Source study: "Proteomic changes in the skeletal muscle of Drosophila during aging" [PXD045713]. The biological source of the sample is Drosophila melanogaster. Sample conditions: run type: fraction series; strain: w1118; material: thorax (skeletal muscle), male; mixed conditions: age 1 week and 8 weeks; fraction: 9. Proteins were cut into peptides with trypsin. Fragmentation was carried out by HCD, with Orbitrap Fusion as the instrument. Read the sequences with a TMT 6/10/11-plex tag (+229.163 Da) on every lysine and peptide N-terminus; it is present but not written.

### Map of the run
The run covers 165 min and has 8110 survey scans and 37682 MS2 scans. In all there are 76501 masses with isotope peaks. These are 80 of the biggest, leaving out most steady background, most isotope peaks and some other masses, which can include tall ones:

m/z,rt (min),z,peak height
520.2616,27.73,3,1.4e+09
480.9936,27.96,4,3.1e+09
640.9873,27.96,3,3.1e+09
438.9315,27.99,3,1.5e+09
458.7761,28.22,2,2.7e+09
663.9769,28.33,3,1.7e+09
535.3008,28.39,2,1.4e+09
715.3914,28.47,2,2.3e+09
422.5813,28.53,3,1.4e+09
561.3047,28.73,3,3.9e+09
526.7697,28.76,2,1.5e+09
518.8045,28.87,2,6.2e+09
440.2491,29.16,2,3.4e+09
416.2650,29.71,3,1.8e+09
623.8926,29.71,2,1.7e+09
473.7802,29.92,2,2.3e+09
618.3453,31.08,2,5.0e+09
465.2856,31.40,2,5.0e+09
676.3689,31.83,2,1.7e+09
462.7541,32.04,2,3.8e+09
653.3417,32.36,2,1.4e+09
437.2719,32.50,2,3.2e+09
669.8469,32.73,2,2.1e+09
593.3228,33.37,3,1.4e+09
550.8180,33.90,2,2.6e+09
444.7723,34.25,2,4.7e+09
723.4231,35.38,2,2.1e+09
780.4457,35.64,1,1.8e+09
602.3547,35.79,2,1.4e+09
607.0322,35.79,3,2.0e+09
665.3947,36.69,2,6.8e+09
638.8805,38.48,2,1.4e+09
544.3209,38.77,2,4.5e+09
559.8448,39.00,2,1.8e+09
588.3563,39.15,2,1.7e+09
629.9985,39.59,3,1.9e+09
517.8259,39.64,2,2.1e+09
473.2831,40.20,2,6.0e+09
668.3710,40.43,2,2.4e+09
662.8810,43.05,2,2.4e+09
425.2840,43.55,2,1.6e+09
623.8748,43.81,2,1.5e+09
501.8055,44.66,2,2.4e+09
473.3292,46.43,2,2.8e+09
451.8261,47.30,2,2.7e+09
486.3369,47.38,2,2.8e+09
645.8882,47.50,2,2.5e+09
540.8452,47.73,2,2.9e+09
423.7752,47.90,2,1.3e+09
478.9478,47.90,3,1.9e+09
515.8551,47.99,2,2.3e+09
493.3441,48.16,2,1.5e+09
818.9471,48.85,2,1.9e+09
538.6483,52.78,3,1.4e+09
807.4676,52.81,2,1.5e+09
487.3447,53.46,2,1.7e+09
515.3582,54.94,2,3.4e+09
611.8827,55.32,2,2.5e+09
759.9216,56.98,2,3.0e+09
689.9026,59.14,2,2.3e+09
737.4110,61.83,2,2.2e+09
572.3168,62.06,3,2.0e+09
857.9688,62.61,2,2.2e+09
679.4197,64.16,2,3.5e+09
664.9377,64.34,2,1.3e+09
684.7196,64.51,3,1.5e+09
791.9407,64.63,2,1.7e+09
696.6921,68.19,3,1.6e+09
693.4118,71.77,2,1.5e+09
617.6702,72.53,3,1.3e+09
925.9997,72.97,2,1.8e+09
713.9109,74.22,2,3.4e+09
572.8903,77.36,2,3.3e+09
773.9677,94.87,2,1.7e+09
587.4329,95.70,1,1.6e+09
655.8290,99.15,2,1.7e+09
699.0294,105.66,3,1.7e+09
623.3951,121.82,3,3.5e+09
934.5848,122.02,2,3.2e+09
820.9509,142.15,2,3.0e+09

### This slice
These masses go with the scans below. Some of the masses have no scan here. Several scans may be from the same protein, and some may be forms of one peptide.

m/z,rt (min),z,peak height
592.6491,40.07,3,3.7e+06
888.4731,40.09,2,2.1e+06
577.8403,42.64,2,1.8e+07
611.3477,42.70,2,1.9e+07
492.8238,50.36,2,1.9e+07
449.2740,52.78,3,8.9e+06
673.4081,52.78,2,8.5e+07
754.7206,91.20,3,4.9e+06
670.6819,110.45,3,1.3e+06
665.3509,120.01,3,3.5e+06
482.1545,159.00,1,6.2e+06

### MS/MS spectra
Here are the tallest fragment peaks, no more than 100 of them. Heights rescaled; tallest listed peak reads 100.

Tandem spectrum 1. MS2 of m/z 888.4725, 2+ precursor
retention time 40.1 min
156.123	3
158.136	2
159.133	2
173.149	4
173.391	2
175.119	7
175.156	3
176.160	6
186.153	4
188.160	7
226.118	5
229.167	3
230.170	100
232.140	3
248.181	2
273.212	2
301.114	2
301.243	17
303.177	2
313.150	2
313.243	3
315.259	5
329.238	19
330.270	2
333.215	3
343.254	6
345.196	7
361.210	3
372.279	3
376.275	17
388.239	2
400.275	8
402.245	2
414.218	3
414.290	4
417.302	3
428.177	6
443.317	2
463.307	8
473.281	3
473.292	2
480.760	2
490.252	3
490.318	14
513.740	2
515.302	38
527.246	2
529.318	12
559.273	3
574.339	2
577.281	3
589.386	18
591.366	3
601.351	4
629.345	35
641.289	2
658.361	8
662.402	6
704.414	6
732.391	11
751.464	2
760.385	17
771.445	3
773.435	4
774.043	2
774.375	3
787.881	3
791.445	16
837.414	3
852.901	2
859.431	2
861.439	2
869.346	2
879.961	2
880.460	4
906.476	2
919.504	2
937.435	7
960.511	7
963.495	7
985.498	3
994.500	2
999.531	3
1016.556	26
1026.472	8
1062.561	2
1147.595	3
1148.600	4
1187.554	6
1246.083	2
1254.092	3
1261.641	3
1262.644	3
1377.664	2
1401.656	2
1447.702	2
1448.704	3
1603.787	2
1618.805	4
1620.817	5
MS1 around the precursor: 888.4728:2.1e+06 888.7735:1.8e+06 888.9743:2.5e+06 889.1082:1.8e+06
Fragment annotation: 226.118: PQ internal, 230.170: whole tag, 301.114: ADN internal, 301.243: a1, 313.150: PQS internal, 329.238: b1, 372.279: a2, 376.275: y1, 400.275: b2, 428.177: PQSD internal, 473.292: y2-NH3, 490.318: y2, 515.302: b3, 527.246: PQSDV internal, 589.386: y3, 601.351: a4, 629.345: b4, 641.289: PQSDVN internal, 704.414: y4, 732.391: a5, 760.385: b5, 773.435: y5-H2O, 791.445: y5, 879.961: prec-NH3 2+, 919.504: y6, 985.498: b7, 999.531: y7-NH3, 1016.556: y7, 1147.595: y8, 1148.600: y8 isotope, 1187.554: b9, 1261.641: y9, 1262.644: y9 isotope, 1447.702: y11
Top candidate: VADNMPQSDVNK
Assignment confidence: almost certain, 99%
Could also be: none
From: Pre-mRNA-splicing factor RBM22 (Dmel\CG14641, Q95RB1)

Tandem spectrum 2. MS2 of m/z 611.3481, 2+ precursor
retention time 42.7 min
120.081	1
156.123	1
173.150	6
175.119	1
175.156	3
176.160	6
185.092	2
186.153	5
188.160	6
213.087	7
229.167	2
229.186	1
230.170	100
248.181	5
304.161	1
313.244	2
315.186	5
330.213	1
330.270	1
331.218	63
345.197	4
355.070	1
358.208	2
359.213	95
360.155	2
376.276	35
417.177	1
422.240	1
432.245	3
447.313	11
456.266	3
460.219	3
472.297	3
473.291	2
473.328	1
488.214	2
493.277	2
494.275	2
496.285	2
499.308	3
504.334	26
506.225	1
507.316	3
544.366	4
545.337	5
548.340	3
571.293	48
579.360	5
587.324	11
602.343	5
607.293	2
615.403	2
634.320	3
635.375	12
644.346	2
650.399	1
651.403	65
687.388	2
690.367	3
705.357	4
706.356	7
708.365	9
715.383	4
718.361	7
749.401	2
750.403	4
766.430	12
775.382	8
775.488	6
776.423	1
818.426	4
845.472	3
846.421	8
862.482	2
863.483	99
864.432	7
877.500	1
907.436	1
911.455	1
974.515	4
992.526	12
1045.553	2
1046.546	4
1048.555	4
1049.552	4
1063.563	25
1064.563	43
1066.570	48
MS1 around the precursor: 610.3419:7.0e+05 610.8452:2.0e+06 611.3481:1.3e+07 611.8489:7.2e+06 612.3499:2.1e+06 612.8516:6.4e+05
Fragment annotation: 120.081: imm F, 185.092: PD-CO internal, 213.087: PD internal, 230.170: whole tag, 331.218: a1, 359.213: b1, 360.155: PDF internal, 376.276: y1, 417.177: PDFG internal, 432.245: y6 2+, 447.313: y2, 456.266: b2, 488.214: PDFGA internal, 504.334: y3, 571.293: b3, 602.343: prec-H2O 2+, 651.403: y4, 690.367: a4, 718.361: b4, 749.401: y5-NH3, 766.430: y5, 775.382: b5, 818.426: a6, 845.472: y6-H2O, 846.421: b6, 863.483: y6
Top candidate: EPDFGAK
Assignment confidence: almost certain, 99%
Could also be: none
From: Uncharacterized protein, isoform A (Dmel\CG7115, Q9XZ28)
Likely also present: DFDAPAK, charge 2, m/z 611.35; its peaks: 544.366: y3, 607.293: b3, 615.403: y4, 877.500: y6

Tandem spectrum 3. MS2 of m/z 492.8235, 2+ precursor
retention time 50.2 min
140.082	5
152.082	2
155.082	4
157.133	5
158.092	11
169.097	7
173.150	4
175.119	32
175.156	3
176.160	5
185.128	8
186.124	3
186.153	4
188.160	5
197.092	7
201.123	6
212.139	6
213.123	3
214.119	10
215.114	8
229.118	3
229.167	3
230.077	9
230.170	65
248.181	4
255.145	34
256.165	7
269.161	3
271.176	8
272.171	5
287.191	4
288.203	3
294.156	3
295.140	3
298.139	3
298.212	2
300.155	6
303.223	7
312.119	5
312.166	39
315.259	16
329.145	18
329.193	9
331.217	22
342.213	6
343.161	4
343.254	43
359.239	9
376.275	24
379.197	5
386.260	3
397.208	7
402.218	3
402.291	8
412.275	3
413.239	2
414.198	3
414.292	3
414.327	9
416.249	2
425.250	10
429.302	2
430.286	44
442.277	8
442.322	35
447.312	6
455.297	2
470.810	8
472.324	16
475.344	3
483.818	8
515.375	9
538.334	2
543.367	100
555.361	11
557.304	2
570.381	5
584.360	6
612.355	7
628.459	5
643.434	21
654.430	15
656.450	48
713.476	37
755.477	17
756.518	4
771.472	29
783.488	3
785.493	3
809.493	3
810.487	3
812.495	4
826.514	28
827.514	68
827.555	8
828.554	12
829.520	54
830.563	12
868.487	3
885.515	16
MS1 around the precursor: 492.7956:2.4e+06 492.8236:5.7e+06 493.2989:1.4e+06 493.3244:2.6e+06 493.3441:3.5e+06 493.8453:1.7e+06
Fragment annotation: 158.092: y1-NH3, 175.119: y1, 230.170: whole tag, 255.145: y2-NH3, 272.171: y2, 303.223: a1, 312.166: y3-NH3, 329.193: y3, 331.217: b1, 402.291: a2, 412.275: b2-H2O, 425.250: y4-NH3, 430.286: b2, 442.277: y4, 483.818: prec-H2O 2+, 515.375: a3, 538.334: y5-NH3, 543.367: b3, 555.361: y5, 628.459: a4, 654.430: y6, 656.450: b4, 713.476: b5
Top candidate: TVLLGPR
Assignment confidence: almost certain, 99%
Could also be: none
From: Bifunctional glutamate/proline--tRNA ligase (GluProRS, P28668)

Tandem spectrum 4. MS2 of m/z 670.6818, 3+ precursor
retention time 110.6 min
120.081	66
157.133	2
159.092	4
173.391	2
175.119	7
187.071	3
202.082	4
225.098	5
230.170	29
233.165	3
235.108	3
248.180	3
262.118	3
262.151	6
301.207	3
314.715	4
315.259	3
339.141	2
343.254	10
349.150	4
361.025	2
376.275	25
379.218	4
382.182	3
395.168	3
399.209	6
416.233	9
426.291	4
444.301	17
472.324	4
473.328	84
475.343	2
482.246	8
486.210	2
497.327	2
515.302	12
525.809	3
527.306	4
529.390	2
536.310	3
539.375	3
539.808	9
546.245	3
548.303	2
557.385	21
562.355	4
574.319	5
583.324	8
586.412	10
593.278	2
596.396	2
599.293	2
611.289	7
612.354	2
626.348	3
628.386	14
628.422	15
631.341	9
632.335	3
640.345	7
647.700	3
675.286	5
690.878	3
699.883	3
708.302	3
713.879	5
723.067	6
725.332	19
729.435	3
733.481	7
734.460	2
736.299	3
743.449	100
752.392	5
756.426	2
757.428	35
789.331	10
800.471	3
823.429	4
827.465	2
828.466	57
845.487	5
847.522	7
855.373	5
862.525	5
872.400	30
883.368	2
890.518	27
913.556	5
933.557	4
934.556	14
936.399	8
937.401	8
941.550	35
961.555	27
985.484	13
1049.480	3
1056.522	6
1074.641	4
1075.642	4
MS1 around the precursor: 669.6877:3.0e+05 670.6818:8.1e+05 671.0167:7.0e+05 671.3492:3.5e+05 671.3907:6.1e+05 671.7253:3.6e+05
Fragment annotation: 120.081: imm F, 175.119: y1, 230.170: whole tag, 262.151: y2, 315.259: a1, 343.254: b1, 382.182: y3-NH3, 395.168: y6 2+, 399.209: y3, 426.291: b2-H2O, 444.301: b2, 482.246: y4-CH4SO, 529.390: a3, 539.375: b3-H2O, 546.245: y4, 557.385: b3, 611.289: y5-CH4SO, 628.422: b4, 675.286: y5, 725.332: y6-CH4SO, 743.449: b5, 789.331: y6, 862.525: a6, 872.400: y7-CH4SO, 890.518: b6, 933.557: a7, 936.399: y7, 937.401: y7 isotope, 961.555: b7, 985.484: y8-CH4SO, 1049.480: y8, 1056.522: y9-CH4SO, 1074.641: b8, 1075.642: b8 isotope
Top candidate: LTIADFALFNEM(ox)HSR
Assignment confidence: almost certain, 99%
Could also be: none
From: Bifunctional glutamate/proline--tRNA ligase (GluProRS, P28668)
Likely also present: ADVLEALHSNFLPK, charge 3, m/z 671.39; its peaks: 376.275: y1, 416.233: b2, 473.328: y2, 515.302: b3, 586.412: y3, 628.386: b4, 733.481: y4, 757.428: b5, 828.466: b6, 847.522: y5, 934.556: y6, 941.550: b7

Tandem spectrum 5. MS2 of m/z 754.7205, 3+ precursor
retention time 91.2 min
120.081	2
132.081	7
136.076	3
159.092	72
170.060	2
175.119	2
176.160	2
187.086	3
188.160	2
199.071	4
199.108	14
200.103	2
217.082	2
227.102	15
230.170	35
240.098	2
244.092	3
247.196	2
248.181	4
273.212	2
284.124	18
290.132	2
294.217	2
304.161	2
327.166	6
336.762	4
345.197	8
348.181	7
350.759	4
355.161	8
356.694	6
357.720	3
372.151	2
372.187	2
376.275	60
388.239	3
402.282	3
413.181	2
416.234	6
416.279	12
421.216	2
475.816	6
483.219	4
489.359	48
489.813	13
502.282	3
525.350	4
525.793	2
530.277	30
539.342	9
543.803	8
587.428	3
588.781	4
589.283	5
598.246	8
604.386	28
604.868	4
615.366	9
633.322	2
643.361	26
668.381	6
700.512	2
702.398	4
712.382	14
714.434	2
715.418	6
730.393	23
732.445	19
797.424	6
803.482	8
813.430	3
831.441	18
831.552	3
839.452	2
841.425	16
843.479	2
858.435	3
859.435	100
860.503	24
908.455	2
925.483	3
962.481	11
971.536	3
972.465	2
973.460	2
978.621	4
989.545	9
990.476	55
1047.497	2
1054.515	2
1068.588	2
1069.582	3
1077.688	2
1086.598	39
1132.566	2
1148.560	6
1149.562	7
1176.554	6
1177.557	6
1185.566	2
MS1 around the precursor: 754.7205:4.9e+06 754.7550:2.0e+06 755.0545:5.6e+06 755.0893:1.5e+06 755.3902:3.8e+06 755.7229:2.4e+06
Fragment annotation: 159.092: imm W, 199.071: SE-H2O internal, 199.108: PE-CO internal, 200.103: AQ internal, 217.082: SE internal, 227.102: PE internal, 230.170: whole tag, 244.092: QD internal, 284.124: PEG internal, 345.197: b1, 355.161: PEGA internal, 357.720: y4-H2O 2+, 372.151: GAQD internal, 376.275: y1, 388.239: a2, 413.181: WPE internal, 416.234: b2, 483.219: PEGAQ internal, 489.359: y2, 502.282: a3, 530.277: b3, 543.803: y8 2+, 598.246: PEGAQD internal, 604.386: y3, 615.366: a4, 643.361: b4, 702.398: a5, 712.382: b5-H2O, 714.434: y4-H2O, 715.418: y4-NH3, 730.393: b5, 732.445: y4, 803.482: y5, 831.441: a6, 841.425: b6-H2O, 843.479: y6-NH3, 858.435: y13-NH3 2+, 859.435: b6, 860.503: y6, 962.481: a7, 971.536: y7-H2O, 972.465: b7-H2O, 989.545: y7, 990.476: b7, 1068.588: y8-H2O, 1069.582: y8-H2O isotope, 1086.598: y8, 1148.560: a8, 1149.562: a8 isotope, 1176.554: b8, 1177.557: b8 isotope
Top candidate: DANLSEMWPEGAQDIK
Assignment confidence: almost certain, 99%
Could also be: none
From: Unconventional myosin ID (Myo31DF, Q23978)

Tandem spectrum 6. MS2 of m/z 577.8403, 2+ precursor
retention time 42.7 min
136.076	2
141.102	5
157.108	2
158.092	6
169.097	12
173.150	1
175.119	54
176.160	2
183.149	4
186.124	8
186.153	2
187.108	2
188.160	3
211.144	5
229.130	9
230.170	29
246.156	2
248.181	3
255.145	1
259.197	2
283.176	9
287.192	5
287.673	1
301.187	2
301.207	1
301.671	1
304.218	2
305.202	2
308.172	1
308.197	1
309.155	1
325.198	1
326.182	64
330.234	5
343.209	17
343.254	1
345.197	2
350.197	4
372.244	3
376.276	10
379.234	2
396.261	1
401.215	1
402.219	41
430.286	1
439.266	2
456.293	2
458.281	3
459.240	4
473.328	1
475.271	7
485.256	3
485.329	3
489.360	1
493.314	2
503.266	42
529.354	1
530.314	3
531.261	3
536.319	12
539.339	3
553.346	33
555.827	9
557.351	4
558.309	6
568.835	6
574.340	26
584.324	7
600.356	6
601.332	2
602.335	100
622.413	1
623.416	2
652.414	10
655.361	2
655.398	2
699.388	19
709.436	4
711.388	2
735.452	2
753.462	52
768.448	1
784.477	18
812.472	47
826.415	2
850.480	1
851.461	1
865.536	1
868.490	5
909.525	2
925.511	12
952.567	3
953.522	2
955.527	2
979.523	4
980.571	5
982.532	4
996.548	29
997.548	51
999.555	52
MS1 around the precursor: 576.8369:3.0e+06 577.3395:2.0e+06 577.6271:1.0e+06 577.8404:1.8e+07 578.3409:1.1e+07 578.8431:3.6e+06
Fragment annotation: 141.102: PA-CO internal, 157.108: y1-H2O, 158.092: y1-NH3, 169.097: PA internal, 175.119: y1, 183.149: PL-CO internal, 211.144: PL internal, 229.130: y2-NH3, 230.170: whole tag, 246.156: y2, 259.197: a1, 287.192: b1, 308.197: PLP internal, 325.198: y3-H2O, 326.182: y3-NH3, 343.209: y3, 379.234: PLPA internal, 402.219: b2, 439.266: y4-NH3, 456.293: y4, 475.271: a3, 485.256: b3-H2O, 503.266: b3, 536.319: y5-NH3, 553.346: y5, 568.835: prec-H2O 2+, 574.340: a4, 584.324: b4-H2O, 602.335: b4, 652.414: y6, 699.388: b5, 735.452: y7-H2O, 753.462: y7, 784.477: a6, 812.472: b6, 850.480: y8-H2O, 851.461: y8-NH3, 868.490: y8, 909.525: b7, 952.567: a8, 980.571: b8
Top candidate: GDTVPLPAR
Assignment confidence: almost certain, 99%
Could also be: none
From: LD38689p (TTLL12, Q7JVG6)

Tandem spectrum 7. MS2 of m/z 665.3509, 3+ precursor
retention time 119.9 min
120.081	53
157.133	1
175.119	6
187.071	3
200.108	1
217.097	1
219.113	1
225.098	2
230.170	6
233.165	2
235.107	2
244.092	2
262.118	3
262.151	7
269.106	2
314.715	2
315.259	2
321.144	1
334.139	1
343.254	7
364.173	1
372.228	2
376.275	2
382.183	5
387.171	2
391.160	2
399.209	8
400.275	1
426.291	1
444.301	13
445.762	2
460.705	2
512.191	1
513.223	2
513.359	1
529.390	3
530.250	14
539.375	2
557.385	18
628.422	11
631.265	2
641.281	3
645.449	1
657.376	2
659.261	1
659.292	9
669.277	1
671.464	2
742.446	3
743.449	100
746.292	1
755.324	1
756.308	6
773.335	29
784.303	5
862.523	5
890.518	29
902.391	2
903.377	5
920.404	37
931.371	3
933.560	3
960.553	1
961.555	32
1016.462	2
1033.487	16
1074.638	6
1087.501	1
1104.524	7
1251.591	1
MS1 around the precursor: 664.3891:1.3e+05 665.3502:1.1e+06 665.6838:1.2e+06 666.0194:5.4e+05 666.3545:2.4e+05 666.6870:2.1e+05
Compared with scan 4, the neutral mass is about 15.99 Da lighter. Recurring here: that scan's b4, b5, b6, b7, b8, y1, y2 and y3. Shifted by that mass, divided by the ion's charge: scan 4's y4 to 530.250, y5 to 659.292, y6 to 773.335, y6 2+ to 387.171, y7 to 920.404.
Fragment annotation: 120.081: imm F, 175.119: y1, 187.071: AD internal, 200.108: y3 2+, 219.113: FA internal, 225.098: HS internal, 230.170: whole tag, 244.092: NE internal, 262.118: FN internal, 262.151: y2, 269.106: MH internal, 315.259: a1, 321.144: y5-H2O 2+, 334.139: ADF internal, 343.254: b1, 382.183: y3-NH3, 387.171: y6 2+, 391.160: FNE internal, 399.209: y3, 426.291: b2-H2O, 444.301: b2, 460.705: y7 2+, 512.191: NEMH internal, 513.223: y4-NH3, 529.390: a3, 530.250: y4, 539.375: b3-H2O, 557.385: b3, 628.422: b4, 641.281: y5-H2O, 659.292: y5, 743.449: b5, 755.324: y6-H2O, 756.308: y6-NH3, 773.335: y6, 862.523: a6, 890.518: b6, 902.391: y7-H2O, 903.377: y7-NH3, 920.404: y7, 933.560: a7, 961.555: b7, 1016.462: y8-NH3, 1033.487: y8, 1074.638: b8, 1087.501: y9-NH3, 1104.524: y9, 1251.591: y10
Top candidate: LTIADFALFNEMHSR
Assignment confidence: almost certain, 99%
Could also be: none
From: Bifunctional glutamate/proline--tRNA ligase (GluProRS, P28668)

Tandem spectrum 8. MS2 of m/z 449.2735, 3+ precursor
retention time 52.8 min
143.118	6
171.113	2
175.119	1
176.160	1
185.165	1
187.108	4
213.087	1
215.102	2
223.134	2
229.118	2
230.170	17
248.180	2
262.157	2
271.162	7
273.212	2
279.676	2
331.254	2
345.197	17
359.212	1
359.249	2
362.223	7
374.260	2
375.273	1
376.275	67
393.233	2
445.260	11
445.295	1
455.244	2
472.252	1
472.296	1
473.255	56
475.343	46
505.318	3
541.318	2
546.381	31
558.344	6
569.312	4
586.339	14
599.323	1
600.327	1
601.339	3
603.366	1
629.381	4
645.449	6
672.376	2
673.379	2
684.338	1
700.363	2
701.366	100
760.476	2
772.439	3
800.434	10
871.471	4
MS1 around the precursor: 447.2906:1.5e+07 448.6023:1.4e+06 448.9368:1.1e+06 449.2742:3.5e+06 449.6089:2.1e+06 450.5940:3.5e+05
Fragment annotation: 143.118: VA-CO internal, 171.113: VA internal, 187.108: DV-CO internal, 215.102: DV internal, 229.118: ID internal, 230.170: whole tag, 345.197: b1, 359.249: y1-NH3, 376.275: y1, 445.260: a2, 455.244: b2-H2O, 473.255: b2, 475.343: y2, 546.381: y3, 558.344: a3, 569.312: b3-NH3, 586.339: b3, 645.449: y4, 684.338: b4-NH3, 701.366: b4, 760.476: y5, 772.439: a5, 800.434: b5, 871.471: b6
Top candidate: DQIDVAVK
Assignment confidence: almost certain, 99%
Could also be: none
From: Bifunctional glutamate/proline--tRNA ligase (GluProRS, P28668)

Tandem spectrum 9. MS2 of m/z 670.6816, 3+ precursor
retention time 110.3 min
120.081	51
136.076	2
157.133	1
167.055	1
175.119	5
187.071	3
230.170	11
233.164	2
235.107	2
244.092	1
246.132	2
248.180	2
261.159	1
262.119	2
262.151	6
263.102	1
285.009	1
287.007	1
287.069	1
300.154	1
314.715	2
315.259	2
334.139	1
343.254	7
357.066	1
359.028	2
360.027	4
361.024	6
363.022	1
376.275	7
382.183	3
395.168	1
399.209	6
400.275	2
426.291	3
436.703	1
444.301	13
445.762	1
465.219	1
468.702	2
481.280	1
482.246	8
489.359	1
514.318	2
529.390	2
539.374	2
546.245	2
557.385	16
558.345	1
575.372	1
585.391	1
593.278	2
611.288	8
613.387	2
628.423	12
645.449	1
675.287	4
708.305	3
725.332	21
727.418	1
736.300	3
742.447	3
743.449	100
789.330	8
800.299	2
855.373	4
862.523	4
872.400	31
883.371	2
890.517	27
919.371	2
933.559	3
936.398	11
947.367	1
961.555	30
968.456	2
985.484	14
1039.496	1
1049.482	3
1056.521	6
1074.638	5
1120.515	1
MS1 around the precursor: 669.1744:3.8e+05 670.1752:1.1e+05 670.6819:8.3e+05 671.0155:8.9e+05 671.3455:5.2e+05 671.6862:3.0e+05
Same precursor as scan 4 and at about the same time. Shared peaks include that scan's y2, y3, y4, y5, y6, y6 2+, y7 and y8.
Fragment annotation: 120.081: imm F, 175.119: y1, 187.071: AD internal, 230.170: whole tag, 233.164: LF-CO internal, 235.107: DF-CO internal, 244.092: NE internal, 261.159: LF internal, 262.119: FN internal, 262.151: y2, 263.102: DF internal, 300.154: IAD internal, 315.259: a1, 334.139: ADF internal, 343.254: b1, 382.183: y3-NH3, 395.168: y6 2+, 399.209: y3, 426.291: b2-H2O, 436.703: y7-CH4SO 2+, 444.301: b2, 468.702: y7 2+, 482.246: y4-CH4SO, 529.390: a3, 539.374: b3-H2O, 546.245: y4, 557.385: b3, 611.288: y5-CH4SO, 628.423: b4, 675.287: y5, 725.332: y6-CH4SO, 743.449: b5, 789.330: y6, 862.523: a6, 872.400: y7-CH4SO, 890.517: b6, 919.371: y7-NH3, 933.559: a7, 936.398: y7, 961.555: b7, 985.484: y8-CH4SO, 1049.482: y8, 1056.521: y9-CH4SO, 1074.638: b8, 1120.515: y9
Top candidate: LTIADFALFNEM(ox)HSR
Assignment confidence: almost certain, 99%
Could also be: none
From: Bifunctional glutamate/proline--tRNA ligase (GluProRS, P28668)

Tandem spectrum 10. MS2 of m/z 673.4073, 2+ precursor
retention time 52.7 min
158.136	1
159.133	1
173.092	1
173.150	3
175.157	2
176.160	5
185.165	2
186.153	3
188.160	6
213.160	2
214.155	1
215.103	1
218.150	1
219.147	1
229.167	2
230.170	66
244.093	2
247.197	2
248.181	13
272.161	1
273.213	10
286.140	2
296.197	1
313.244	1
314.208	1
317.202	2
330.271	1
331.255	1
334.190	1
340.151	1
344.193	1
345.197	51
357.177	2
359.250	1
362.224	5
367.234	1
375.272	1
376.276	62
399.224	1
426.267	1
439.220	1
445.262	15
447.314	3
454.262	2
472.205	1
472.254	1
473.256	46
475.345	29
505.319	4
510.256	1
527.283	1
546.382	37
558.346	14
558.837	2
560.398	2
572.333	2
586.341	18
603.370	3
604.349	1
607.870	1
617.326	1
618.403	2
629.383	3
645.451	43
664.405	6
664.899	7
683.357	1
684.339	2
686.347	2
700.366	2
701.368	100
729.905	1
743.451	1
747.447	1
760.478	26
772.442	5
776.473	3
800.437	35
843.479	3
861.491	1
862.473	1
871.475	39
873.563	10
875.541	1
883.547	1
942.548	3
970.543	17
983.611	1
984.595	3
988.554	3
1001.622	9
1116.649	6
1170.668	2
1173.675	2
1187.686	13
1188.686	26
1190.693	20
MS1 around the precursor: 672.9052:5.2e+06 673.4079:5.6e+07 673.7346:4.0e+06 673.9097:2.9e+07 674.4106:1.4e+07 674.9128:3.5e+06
The same neutral mass as scan 8, at another charge and at about the same time. Recurring here: scan 8's b4, b5, b6, y1, y2, y3, y4 and y5.
Fragment annotation: 215.103: DV internal, 230.170: whole tag, 286.140: DVA internal, 317.202: a1, 345.197: b1, 357.177: QID internal, 359.250: y1-NH3, 376.276: y1, 399.224: IDVA internal, 445.262: a2, 473.256: b2, 475.345: y2, 546.382: y3, 558.346: a3, 586.341: b3, 645.451: y4, 664.405: prec-H2O 2+, 664.899: prec-NH3 2+, 683.357: b4-H2O, 684.339: b4-NH3, 701.368: b4, 743.451: y5-NH3, 760.478: y5, 772.442: a5, 800.437: b5, 843.479: a6, 871.475: b6, 873.563: y6, 942.548: a7, 970.543: b7, 983.611: y7-H2O, 984.595: y7-NH3, 1001.622: y7
Top candidate: DQIDVAVK
Assignment confidence: almost certain, 99%
Could also be: none
From: Bifunctional glutamate/proline--tRNA ligase (GluProRS, P28668)

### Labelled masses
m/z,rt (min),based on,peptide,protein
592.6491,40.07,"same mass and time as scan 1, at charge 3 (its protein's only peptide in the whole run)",VADNMPQSDVNK,Pre-mRNA-splicing factor RBM22 (Q95RB1) (rests on one peptide)
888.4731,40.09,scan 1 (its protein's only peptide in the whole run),VADNMPQSDVNK,Pre-mRNA-splicing factor RBM22 (Q95RB1) (rests on one peptide)
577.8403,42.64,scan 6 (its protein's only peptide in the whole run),GDTVPLPAR,TTLL12 (rests on one peptide)
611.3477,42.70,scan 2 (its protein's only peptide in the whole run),EPDFGAK,"Uncharacterized protein, isoform A (Q9XZ28) (rests on one peptide)"
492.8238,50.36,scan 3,TVLLGPR,GluProRS
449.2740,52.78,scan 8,DQIDVAVK,GluProRS
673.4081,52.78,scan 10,DQIDVAVK,GluProRS
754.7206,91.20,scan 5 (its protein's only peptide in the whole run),DANLSEMWPEGAQDIK,Myo31DF (rests on one peptide)
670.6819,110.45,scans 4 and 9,LTIADFALFNEM(ox)HSR,GluProRS
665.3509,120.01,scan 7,LTIADFALFNEMHSR,GluProRS
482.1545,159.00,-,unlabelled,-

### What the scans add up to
- Scans 3, 4, 7, 8, 9 and 10: 3 peptides of Bifunctional glutamate/proline--tRNA ligase (GluProRS, P28668). These scans cover residues 116-130, 549-555 and 770-777 of its 1714 residues.